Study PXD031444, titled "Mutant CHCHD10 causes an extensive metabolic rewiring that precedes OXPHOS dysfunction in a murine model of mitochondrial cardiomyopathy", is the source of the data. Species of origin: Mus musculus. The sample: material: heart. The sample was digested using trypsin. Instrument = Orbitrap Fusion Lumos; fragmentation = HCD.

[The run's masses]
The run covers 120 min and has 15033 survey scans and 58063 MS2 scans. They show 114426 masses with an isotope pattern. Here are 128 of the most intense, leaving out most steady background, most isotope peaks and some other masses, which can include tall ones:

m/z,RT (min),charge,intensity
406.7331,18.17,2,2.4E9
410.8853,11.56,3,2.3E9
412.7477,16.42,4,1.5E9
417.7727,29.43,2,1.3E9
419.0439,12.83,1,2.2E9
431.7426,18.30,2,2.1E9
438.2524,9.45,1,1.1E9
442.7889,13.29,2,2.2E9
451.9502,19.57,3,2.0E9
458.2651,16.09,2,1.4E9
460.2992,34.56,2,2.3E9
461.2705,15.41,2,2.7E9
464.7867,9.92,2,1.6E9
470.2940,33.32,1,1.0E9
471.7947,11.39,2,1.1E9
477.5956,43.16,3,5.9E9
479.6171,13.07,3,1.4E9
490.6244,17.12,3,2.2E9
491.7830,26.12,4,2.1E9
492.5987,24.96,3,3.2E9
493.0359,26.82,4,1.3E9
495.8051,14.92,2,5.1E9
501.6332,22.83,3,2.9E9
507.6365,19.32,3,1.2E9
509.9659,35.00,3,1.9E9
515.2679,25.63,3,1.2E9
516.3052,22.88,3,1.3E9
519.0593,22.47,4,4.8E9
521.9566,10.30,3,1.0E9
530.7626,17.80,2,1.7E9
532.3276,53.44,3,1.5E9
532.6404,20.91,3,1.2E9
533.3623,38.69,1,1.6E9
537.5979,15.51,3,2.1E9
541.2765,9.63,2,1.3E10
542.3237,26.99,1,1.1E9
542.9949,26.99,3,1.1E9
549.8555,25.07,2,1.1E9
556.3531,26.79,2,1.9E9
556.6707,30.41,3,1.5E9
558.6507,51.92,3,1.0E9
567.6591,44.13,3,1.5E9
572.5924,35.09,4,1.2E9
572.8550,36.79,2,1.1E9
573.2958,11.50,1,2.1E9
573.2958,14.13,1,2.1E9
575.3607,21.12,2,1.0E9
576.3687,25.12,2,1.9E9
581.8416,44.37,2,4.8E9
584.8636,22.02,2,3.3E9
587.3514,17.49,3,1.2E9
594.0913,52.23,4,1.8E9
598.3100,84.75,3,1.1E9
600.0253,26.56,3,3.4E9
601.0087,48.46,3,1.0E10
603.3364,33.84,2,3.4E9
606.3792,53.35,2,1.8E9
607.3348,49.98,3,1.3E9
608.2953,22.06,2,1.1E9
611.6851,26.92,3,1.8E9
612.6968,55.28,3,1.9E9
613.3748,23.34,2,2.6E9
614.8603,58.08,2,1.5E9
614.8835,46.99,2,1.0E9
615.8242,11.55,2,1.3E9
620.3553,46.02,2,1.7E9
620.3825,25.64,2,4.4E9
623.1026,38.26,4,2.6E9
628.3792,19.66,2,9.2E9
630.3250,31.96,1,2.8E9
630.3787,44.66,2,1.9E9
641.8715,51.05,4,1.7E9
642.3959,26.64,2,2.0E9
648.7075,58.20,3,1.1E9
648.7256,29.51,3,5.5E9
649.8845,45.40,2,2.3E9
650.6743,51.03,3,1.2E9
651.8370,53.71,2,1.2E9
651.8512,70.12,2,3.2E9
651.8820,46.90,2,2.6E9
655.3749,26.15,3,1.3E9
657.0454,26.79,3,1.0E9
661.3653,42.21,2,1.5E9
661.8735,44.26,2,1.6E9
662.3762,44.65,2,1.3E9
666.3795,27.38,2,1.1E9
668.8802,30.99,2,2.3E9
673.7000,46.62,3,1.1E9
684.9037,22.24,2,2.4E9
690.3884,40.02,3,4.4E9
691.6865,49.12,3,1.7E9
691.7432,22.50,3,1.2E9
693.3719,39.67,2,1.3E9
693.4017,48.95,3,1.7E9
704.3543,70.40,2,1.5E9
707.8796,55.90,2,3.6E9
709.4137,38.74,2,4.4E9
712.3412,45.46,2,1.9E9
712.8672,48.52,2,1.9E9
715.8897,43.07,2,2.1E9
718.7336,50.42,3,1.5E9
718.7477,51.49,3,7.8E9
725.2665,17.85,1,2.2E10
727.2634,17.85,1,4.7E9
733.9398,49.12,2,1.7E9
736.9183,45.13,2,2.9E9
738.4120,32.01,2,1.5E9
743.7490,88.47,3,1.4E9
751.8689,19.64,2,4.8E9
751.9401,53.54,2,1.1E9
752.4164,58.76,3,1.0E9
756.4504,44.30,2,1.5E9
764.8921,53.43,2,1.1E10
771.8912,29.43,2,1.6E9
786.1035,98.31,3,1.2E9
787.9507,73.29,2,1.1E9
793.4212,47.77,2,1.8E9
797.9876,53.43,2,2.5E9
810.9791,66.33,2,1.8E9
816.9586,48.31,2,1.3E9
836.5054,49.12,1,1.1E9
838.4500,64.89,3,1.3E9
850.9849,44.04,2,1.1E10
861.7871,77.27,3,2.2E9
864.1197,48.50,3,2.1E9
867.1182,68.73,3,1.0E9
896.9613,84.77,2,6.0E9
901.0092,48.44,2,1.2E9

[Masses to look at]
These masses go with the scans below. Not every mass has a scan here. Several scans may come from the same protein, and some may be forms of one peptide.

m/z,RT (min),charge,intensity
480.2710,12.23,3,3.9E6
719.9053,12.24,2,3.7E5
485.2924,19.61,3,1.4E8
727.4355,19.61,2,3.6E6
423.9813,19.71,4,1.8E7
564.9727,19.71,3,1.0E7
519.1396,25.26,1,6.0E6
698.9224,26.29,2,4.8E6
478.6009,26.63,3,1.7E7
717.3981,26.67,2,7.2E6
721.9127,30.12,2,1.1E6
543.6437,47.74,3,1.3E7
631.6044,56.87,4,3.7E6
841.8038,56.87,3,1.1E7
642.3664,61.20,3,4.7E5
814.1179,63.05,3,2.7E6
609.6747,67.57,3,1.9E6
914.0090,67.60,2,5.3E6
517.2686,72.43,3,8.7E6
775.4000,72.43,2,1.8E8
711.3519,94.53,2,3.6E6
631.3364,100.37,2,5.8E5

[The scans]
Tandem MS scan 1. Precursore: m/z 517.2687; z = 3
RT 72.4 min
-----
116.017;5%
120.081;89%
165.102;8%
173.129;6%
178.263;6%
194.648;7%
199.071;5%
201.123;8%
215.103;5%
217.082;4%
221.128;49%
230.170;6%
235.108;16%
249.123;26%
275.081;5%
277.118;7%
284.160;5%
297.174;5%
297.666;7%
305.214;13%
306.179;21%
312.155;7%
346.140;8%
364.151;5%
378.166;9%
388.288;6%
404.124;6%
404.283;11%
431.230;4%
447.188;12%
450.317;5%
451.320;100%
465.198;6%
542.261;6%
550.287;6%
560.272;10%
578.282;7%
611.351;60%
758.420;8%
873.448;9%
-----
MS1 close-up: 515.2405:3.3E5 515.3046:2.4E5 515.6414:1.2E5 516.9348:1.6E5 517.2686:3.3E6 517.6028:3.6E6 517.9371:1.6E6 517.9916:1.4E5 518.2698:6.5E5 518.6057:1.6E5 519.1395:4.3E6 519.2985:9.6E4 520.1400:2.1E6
Fragment annotation: 451.320 is y1, 611.351 is y2, 306.179 is y2 2+, 758.420 is y3, 873.448 is y4, 249.123 is b2, 378.166 is b3, 465.198 is b4, 578.282 is b5, 297.666 is y2-NH3 2+, 447.188 is b4-H2O, 560.272 is b5-H2O, 221.128 is a2, 550.287 is a5, 173.129 is internal SL-CO, 199.071 is internal ES-H2O, 201.123 is internal SL, 215.103 is internal VD, 217.082 is internal ES, 277.118 is internal FE, 346.140 is internal FES-H2O, 364.151 is internal FES, 120.081 is imm(F), 305.214 is tag ion
Possible sequences: {"TFESLVDFC[Carbamidomethyl]K[TMTpro]": "99%"}

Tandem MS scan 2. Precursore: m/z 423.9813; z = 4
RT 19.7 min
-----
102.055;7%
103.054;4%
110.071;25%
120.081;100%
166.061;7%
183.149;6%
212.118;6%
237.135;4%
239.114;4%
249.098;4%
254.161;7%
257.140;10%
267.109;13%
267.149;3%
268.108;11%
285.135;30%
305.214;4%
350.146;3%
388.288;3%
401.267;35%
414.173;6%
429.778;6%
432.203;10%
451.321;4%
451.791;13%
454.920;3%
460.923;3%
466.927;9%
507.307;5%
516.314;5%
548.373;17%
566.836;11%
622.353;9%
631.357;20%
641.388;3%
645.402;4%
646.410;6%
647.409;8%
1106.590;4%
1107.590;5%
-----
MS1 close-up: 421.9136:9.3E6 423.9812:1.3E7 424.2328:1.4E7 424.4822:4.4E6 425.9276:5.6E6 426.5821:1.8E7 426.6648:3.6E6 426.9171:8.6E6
Fragment annotation: 451.321 is y1, 548.373 is y2, 401.267 is y4 2+, 451.791 is y5 2+, 516.314 is y6 2+, 566.836 is y7 2+, 631.357 is y8 2+, 466.927 is y9 3+, 432.203 is b3, 507.307 is y6-H2O 2+, 622.353 is y8-H2O 2+, 267.149 is a2, 239.114 is internal HE-CO, 249.098 is internal HE-H2O, 254.161 is internal PR, 257.140 is internal FH-CO, 267.109 is internal HE, 285.135 is internal FH, 102.055 is imm(E), 110.071 is imm(H), 120.081 is imm(F), 305.214 is tag ion
Possible sequences: {"FFHETETPRPK[TMTpro]": "99%"}

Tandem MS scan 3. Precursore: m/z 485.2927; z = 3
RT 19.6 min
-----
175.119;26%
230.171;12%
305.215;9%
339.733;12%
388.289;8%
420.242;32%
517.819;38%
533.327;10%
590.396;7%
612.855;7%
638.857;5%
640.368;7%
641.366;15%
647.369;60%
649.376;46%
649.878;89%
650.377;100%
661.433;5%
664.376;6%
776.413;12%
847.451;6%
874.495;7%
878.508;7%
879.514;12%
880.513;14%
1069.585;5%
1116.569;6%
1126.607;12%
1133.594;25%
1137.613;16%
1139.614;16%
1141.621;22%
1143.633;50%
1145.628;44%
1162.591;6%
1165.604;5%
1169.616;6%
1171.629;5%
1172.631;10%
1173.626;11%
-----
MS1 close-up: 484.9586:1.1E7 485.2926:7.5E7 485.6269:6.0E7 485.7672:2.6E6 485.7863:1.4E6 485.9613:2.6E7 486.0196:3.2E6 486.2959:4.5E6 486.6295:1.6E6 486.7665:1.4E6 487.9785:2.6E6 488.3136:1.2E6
Fragment annotation: 175.119 is y1, 339.733 is y3 2+, 517.819 is y6 2+, 420.242 is b1, 533.327 is b2, 647.369 is b3, 776.413 is b4, 847.451 is b5, 590.396 is y2-NH3, 661.433 is y3-NH3, 305.215 is tag ion
Possible sequences: {"[TMTpro]-DLNEAK[TMTpro]R": "99%"}

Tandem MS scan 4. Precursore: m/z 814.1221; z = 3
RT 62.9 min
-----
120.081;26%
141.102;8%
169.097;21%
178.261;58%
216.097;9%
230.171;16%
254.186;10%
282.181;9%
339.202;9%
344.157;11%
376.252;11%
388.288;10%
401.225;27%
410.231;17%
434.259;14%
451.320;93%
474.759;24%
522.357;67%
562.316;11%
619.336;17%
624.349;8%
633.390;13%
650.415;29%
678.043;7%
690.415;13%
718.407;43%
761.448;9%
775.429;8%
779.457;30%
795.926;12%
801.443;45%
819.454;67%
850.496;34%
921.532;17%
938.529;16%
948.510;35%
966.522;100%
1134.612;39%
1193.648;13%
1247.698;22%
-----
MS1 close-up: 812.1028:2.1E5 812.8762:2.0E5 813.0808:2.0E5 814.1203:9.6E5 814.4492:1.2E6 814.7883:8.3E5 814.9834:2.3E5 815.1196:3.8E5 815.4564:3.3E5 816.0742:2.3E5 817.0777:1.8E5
Fragment annotation: 451.320 is y1, 522.357 is y2, 650.415 is y3, 779.457 is y4, 850.496 is y5, 921.532 is y6, 1193.648 is y9, 434.259 is b1, 562.316 is b2, 619.336 is b3, 718.407 is b4, 819.454 is b5, 966.522 is b6, 1134.612 is b8, 1247.698 is b9, 633.390 is y3-NH3, 761.448 is y4-H2O, 801.443 is b5-H2O, 948.510 is b6-H2O, 690.415 is a4, 938.529 is a6, 141.102 is internal PA-CO, 169.097 is internal PA, 216.097 is internal SQ, 282.181 is internal PAI, 339.202 is internal PAIG, 344.157 is internal GSQA, 120.081 is imm(F)
Possible sequences: {"[TMTpro]-EQGVTFPAIGSQAAEQAK[TMTpro]": "90%"}

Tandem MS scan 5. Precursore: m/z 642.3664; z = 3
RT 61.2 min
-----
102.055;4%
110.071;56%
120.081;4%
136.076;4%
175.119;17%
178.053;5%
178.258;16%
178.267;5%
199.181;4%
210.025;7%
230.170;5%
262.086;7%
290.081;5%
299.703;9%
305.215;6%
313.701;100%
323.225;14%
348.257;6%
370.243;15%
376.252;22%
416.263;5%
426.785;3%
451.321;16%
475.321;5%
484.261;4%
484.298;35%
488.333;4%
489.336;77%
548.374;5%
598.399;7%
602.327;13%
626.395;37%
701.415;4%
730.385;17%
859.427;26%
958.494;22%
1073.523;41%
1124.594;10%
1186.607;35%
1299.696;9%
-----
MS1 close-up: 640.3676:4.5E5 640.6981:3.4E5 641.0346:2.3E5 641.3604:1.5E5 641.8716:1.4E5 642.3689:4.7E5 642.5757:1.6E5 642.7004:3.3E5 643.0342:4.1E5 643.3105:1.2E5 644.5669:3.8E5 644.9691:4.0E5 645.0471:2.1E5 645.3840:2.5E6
Fragment annotation: 175.119 is y1, 602.327 is y5, 730.385 is y6, 859.427 is y7, 958.494 is y8, 1073.523 is y9, 1186.607 is y10, 1299.696 is y11, 376.252 is b1, 489.336 is b2, 626.395 is b3, 313.701 is b3 2+, 370.243 is b4 2+, 426.785 is b5 2+, 484.298 is b6 2+, 348.257 is a1, 598.399 is a3, 102.055 is imm(E), 110.071 is imm(H), 305.215 is tag ion
Possible sequences: {"[TMTpro]-AIHILDVEQGQLER": "99%"}

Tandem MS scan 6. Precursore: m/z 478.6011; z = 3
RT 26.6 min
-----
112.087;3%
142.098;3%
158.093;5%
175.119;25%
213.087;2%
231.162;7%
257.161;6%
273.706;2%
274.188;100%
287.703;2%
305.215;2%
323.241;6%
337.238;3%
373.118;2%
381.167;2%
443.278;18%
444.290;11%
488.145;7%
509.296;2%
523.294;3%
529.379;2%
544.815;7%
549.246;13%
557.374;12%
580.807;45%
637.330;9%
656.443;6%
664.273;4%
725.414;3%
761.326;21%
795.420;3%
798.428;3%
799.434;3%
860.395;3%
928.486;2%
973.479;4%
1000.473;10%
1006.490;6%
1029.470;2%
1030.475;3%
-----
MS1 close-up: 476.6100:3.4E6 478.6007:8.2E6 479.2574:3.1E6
Fragment annotation: 175.119 is y1, 274.188 is y2, 549.246 is y4, 664.273 is y5, 761.326 is y6, 381.167 is y6 2+, 860.395 is y7, 973.479 is y8, 231.162 is b1 2+, 287.703 is b2 2+, 337.238 is b3 2+, 443.278 is b5 2+, 523.294 is b6 2+, 580.807 is b7 2+, 158.093 is y1-NH3, 257.161 is y2-NH3, 557.374 is b2-NH3, 656.443 is b3-NH3, 213.087 is internal PD, 373.118 is internal PDC[Carbamidomethyl], 488.145 is internal PDC[Carbamidomethyl]D, 112.087 is imm(R-NH3), 305.215 is tag ion
Possible sequences: {"[TMTpro]-RLVPDC[Carbamidomethyl]DVR": "99%"}

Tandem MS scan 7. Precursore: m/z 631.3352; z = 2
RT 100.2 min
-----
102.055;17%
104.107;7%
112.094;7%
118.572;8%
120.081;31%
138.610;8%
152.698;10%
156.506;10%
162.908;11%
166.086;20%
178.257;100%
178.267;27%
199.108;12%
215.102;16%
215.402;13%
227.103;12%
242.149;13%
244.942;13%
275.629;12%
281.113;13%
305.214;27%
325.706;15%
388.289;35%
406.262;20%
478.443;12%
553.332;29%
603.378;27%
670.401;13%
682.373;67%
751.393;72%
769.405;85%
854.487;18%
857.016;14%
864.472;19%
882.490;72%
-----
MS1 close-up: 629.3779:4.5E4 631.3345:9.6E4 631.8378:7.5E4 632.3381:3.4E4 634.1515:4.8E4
Fragment annotation: 166.086 is y1, 281.113 is y2, 406.262 is b1, 553.332 is b2, 682.373 is b3, 769.405 is b4, 882.490 is b5, 751.393 is b4-H2O, 864.472 is b5-H2O, 215.102 is internal VD, 102.055 is imm(E), 120.081 is imm(F), 305.214 is tag ion
Possible sequences: {"[TMTpro]-TFESLVDF": "99%"}

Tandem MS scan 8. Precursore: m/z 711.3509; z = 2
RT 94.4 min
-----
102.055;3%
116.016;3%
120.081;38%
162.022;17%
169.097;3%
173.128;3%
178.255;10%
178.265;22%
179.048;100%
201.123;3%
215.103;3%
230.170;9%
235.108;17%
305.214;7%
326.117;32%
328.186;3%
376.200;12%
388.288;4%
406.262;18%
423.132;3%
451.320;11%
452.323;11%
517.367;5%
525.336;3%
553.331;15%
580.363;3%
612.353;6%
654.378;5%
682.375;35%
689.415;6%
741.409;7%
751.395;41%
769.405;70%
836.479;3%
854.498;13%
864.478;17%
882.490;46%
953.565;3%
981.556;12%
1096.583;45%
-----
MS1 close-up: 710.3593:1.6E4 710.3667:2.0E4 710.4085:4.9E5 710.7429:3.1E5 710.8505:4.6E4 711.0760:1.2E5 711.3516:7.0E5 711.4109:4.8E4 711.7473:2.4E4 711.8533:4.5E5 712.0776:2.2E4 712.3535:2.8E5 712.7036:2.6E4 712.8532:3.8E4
Against scan 7, this peptide measures about 160.03 Da heavier. Shared peaks include that scan's b1, b2, b3, b4 and b5. Moved by the same mass: scan 7's y1 to 326.117 (y2 here).
Fragment annotation: 179.048 is y1, 326.117 is y2, 406.262 is b1, 553.331 is b2, 682.375 is b3, 769.405 is b4, 882.490 is b5, 981.556 is b6, 1096.583 is b7, 423.132 is y3-H2O, 751.395 is b4-H2O, 864.478 is b5-H2O, 525.336 is a2, 654.378 is a3, 741.409 is a4, 854.498 is a5, 953.565 is a6, 173.128 is internal SL-CO, 201.123 is internal SL, 215.103 is internal VD, 328.186 is internal LVD, 102.055 is imm(E), 120.081 is imm(F), 305.214 is tag ion
Possible sequences: {"[TMTpro]-TFESLVDFC[Carbamidomethyl]": "99%"}

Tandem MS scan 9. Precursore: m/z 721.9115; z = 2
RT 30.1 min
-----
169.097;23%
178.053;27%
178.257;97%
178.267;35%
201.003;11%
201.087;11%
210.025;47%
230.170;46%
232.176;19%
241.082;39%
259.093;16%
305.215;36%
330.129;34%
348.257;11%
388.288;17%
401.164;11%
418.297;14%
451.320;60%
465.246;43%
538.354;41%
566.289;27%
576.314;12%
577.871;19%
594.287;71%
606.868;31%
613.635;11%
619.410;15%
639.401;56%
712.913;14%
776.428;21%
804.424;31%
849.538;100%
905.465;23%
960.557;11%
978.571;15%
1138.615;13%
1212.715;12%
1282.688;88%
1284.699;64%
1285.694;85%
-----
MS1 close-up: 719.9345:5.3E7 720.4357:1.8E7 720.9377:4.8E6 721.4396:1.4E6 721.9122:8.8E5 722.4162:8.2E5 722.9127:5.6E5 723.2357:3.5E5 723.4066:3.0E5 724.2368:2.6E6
Fragment annotation: 451.320 is y1, 538.354 is y2, 639.401 is y3, 849.538 is y5, 978.571 is y6, 465.246 is b1, 594.287 is b2, 804.424 is b4, 905.465 is b5, 566.289 is a2, 776.428 is a4, 712.913 is prec-H2O 2+, 305.215 is tag ion
Possible sequences: {"[TMTpro]-C[Carbamidomethyl]EPITSK[TMTpro]": "99%"}

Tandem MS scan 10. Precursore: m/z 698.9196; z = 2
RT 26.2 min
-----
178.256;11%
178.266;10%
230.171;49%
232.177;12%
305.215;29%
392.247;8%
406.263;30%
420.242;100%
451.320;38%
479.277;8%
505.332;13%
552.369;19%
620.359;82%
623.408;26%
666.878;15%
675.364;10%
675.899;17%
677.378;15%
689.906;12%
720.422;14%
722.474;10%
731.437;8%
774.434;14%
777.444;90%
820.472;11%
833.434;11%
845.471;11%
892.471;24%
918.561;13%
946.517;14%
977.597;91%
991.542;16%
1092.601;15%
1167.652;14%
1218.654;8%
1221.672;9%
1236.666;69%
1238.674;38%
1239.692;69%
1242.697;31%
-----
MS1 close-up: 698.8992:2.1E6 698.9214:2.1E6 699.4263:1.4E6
Fragment annotation: 451.320 is y1, 552.369 is y2, 623.408 is y3, 722.474 is y4, 977.597 is y7, 420.242 is b1, 675.364 is b4, 774.434 is b5, 845.471 is b6, 946.517 is b7, 392.247 is a1, 305.215 is tag ion
Possible sequences: {"[TMTpro]-DPGTVATK[TMTpro]": "99%"}

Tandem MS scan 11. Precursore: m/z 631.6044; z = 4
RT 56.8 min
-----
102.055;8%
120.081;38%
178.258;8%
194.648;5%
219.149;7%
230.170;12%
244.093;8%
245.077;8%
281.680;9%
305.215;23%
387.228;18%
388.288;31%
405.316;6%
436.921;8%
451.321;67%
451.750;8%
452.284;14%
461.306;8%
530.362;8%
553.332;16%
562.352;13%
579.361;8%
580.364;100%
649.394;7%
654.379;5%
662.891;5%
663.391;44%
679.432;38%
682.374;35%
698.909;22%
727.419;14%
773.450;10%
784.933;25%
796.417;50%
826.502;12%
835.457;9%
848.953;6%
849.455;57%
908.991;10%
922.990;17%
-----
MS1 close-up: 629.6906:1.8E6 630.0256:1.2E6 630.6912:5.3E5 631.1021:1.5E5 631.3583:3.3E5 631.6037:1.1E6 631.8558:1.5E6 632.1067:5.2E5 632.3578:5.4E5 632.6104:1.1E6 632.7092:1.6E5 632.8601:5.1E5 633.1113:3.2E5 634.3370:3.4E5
Fragment annotation: 451.321 is y1, 580.364 is y2, 679.432 is y3, 826.502 is y4, 452.284 is b1, 553.332 is b2, 682.374 is b3, 796.417 is b4, 663.391 is b6 2+, 698.909 is b7 2+, 727.419 is b8 2+, 784.933 is b9 2+, 849.455 is b10 2+, 922.990 is b11 2+, 562.352 is y2-H2O, 281.680 is y2-H2O 2+, 654.379 is a3, 244.093 is internal EN, 245.077 is internal DE, 530.362 is internal PK[TMTpro], 773.450 is internal ENPK[TMTpro], 102.055 is imm(E), 120.081 is imm(F), 305.215 is tag ion
Possible sequences: {"[TMTpro]-FTENPK[TMTpro]AGDEFVEK[TMTpro]": "99%"}

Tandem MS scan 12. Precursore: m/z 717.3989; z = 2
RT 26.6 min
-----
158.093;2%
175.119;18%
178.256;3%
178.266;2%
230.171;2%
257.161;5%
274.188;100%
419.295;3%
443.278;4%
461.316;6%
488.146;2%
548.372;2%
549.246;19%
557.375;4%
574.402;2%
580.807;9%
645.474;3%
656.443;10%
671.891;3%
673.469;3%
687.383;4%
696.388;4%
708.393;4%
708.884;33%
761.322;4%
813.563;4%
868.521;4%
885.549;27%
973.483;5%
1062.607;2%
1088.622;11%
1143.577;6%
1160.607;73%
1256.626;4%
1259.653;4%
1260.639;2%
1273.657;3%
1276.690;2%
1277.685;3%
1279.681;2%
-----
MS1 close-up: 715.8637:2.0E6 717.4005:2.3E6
The same neutral mass as scan 6, in a different charge state and at about the same time. Shared peaks include scan 6's b5 2+, b7 2+, y1, y2, y4, y6 and y8.
Fragment annotation: 175.119 is y1, 274.188 is y2, 549.246 is y4, 761.322 is y6, 973.483 is y8, 461.316 is b1, 574.402 is b2, 673.469 is b3, 885.549 is b5, 443.278 is b5 2+, 1160.607 is b7, 580.807 is b7 2+, 158.093 is y1-NH3, 257.161 is y2-NH3, 557.375 is b2-NH3, 656.443 is b3-NH3, 868.521 is b5-NH3, 1143.577 is b7-NH3, 645.474 is a3, 708.393 is prec-H2O 2+, 708.884 is prec-NH3 2+, 488.146 is internal PDC[Carbamidomethyl]D
Possible sequences: {"[TMTpro]-RLVPDC[Carbamidomethyl]DVR": "99%"}

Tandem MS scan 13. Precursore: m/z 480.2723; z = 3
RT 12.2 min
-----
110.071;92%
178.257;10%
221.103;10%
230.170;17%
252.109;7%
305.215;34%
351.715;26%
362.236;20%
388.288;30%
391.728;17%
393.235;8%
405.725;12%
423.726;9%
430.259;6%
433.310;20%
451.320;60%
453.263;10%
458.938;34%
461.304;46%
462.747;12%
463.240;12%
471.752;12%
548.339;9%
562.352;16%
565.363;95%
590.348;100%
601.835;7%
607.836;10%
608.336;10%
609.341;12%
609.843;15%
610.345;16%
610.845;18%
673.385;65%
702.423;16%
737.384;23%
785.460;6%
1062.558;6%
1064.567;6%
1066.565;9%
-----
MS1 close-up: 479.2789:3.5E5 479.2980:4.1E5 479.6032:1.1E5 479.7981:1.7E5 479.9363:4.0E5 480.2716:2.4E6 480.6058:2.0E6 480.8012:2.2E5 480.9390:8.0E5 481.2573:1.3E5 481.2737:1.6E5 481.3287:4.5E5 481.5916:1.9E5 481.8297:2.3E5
Fragment annotation: 451.320 is y1, 565.363 is y2, 702.423 is y3, 351.715 is y3 2+, 362.236 is b1, 461.304 is b2, 590.348 is b3, 737.384 is b4, 548.339 is y2-NH3, 785.460 is y4-CH4SO, 673.385 is b4-CH4SO, 433.310 is a2, 562.352 is a3, 458.938 is prec-CH4SO 3+, 252.109 is internal HN, 110.071 is imm(H), 305.215 is tag ion
Possible sequences: {"[TMTpro]-GVEM[Oxidation]HNK[TMTpro]": "99%"}

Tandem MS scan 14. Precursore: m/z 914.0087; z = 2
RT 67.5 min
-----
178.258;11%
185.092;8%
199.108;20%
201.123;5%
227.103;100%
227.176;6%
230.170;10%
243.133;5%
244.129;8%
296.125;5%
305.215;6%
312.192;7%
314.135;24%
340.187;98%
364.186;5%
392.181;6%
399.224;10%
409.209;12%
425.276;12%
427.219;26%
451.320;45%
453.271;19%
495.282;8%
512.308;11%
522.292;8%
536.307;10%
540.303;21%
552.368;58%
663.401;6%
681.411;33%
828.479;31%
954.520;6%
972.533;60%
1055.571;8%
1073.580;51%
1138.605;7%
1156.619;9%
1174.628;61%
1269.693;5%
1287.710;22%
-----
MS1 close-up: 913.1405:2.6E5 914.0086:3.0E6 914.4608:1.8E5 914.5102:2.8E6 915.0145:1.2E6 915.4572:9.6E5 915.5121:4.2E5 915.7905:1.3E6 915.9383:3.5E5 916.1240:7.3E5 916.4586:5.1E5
Fragment annotation: 451.320 is y1, 552.368 is y2, 681.411 is y3, 828.479 is y4, 972.533 is y6, 1073.580 is y7, 1174.628 is y8, 1287.710 is y9, 201.123 is b2, 427.219 is b4, 540.303 is b5, 663.401 is y3-H2O, 954.520 is y6-H2O, 1055.571 is y7-H2O, 1156.619 is y8-H2O, 1269.693 is y9-H2O, 409.209 is b4-H2O, 522.292 is b5-H2O, 399.224 is a4, 512.308 is a5, 185.092 is internal SP, 199.108 is internal PE-CO, 227.103 is internal PE, 227.176 is internal LL, 243.133 is internal EL, 296.125 is internal SPE-H2O, 314.135 is internal SPE, 340.187 is internal PEL, 453.271 is internal PELL, 305.215 is tag ion
Possible sequences: {"LSPELLTTGSFETK[TMTpro]": "99%"}

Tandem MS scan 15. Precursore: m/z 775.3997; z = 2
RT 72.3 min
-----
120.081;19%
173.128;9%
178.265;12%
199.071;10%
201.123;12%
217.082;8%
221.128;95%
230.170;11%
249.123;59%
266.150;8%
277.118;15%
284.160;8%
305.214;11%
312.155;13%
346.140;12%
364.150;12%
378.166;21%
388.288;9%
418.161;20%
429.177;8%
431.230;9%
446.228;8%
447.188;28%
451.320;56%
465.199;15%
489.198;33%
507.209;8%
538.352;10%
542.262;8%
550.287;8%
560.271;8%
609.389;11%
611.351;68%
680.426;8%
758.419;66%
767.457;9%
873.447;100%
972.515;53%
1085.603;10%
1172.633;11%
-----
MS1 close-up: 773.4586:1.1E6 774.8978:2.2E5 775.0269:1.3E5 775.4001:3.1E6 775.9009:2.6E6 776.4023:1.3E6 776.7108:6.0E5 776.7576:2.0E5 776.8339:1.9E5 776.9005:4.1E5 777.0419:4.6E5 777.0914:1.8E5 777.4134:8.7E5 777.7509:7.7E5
Same neutral mass as scan 1, in a different charge state and at about the same time. The peaks in common include that scan's b2, b3, b4, y1, y2, y3 and y4.
Fragment annotation: 451.320 is y1, 611.351 is y2, 758.419 is y3, 873.447 is y4, 972.515 is y5, 1085.603 is y6, 1172.633 is y7, 249.123 is b2, 378.166 is b3, 465.199 is b4, 447.188 is b4-H2O, 560.271 is b5-H2O, 221.128 is a2, 173.128 is internal SL-CO, 199.071 is internal ES-H2O, 201.123 is internal SL, 217.082 is internal ES, 277.118 is internal FE, 346.140 is internal FES-H2O, 364.150 is internal FES, 120.081 is imm(F), 305.214 is tag ion
Possible sequences: {"TFESLVDFC[Carbamidomethyl]K[TMTpro]": "99%"}

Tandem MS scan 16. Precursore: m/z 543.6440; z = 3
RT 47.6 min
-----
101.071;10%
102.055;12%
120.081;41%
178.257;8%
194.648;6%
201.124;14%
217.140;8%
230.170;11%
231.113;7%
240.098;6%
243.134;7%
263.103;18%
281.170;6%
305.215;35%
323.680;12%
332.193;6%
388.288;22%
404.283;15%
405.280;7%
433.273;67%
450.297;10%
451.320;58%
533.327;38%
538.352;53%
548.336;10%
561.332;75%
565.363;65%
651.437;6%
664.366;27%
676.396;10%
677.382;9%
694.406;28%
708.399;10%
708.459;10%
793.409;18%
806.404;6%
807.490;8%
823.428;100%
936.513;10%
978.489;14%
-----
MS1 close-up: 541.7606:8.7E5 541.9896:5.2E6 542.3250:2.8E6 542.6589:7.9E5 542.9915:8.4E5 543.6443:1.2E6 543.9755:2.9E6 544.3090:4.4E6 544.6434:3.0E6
Fragment annotation: 451.320 is y1, 538.352 is y2, 651.437 is y3, 708.459 is y4, 404.283 is b1, 533.327 is b2, 664.366 is b3, 793.409 is b4, 978.489 is b6, 101.071 is imm(Q), 102.055 is imm(E), 305.215 is tag ion
Possible sequences: {"[TMTpro]-VEMEQGLSK[TMTpro]": "99%"}
Likely interfering peptide: [TMTpro]-QQFDLENK[TMTpro] (3+), giving 561.332 is b2, 565.363 is y2, 694.406 is y3, 708.399 is b3, 807.490 is y4, 823.428 is b4, 936.513 is b5

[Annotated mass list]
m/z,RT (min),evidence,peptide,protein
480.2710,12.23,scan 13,[TMTpro]-GVEM[Oxidation]HNK[TMTpro],Hk2
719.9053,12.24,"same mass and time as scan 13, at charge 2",[TMTpro]-GVEM[Oxidation]HNK[TMTpro],Hk2
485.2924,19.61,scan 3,[TMTpro]-DLNEAK[TMTpro]R,Ndufa6
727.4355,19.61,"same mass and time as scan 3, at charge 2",[TMTpro]-DLNEAK[TMTpro]R,Ndufa6
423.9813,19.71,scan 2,FFHETETPRPK[TMTpro],Ndufa6
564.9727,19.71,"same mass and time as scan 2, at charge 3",FFHETETPRPK[TMTpro],Ndufa6
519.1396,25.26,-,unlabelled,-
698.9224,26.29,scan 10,[TMTpro]-DPGTVATK[TMTpro],Stam
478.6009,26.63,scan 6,[TMTpro]-RLVPDC[Carbamidomethyl]DVR,Hk2
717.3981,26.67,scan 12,[TMTpro]-RLVPDC[Carbamidomethyl]DVR,Hk2
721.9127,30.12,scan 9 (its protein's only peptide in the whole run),[TMTpro]-C[Carbamidomethyl]EPITSK[TMTpro],Xpo7 (rests on one peptide)
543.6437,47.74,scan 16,[TMTpro]-VEMEQGLSK[TMTpro],Hk2
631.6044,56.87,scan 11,[TMTpro]-FTENPK[TMTpro]AGDEFVEK[TMTpro],Hadh
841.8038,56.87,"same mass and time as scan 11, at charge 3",[TMTpro]-FTENPK[TMTpro]AGDEFVEK[TMTpro],Hadh
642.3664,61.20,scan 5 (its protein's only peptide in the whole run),[TMTpro]-AIHILDVEQGQLER,Wdr55 (rests on one peptide)
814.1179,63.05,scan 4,[TMTpro]-EQGVTFPAIGSQAAEQAK[TMTpro],Stam
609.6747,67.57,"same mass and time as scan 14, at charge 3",LSPELLTTGSFETK[TMTpro],Hk2
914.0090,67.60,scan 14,LSPELLTTGSFETK[TMTpro],Hk2
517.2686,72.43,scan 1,TFESLVDFC[Carbamidomethyl]K[TMTpro],Hadh
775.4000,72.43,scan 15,TFESLVDFC[Carbamidomethyl]K[TMTpro],Hadh
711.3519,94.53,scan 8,[TMTpro]-TFESLVDFC[Carbamidomethyl],Hadh
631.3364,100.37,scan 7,[TMTpro]-TFESLVDF,Hadh

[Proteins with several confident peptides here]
- Scans 1, 7, 8, 11 and 15: 4 peptides of Hydroxyacyl-coenzyme A dehydrogenase, mitochondrial (Hadh, Q61425). These scans cover residues 82-95 and 193-202 of its 314 residues.
- Scans 2 and 3: 2 peptides of NADH dehydrogenase [ubiquinone] 1 alpha subcomplex subunit 6 (Ndufa6, Q9CQZ5). These scans cover residues 27-33 and 109-119 of its 131 residues.
- Scans 4 and 10: 2 peptides of Signal transducing adapter molecule 1 (Stam, P70297). These scans cover residues 137-154 and 163-170 of its 548 residues.
- Scans 6, 12, 13, 14 and 16: 4 peptides of Hexokinase-2 (Hk2, O08528). These scans cover residues 324-337, 433-441, 493-501 and 552-558 of its 917 residues.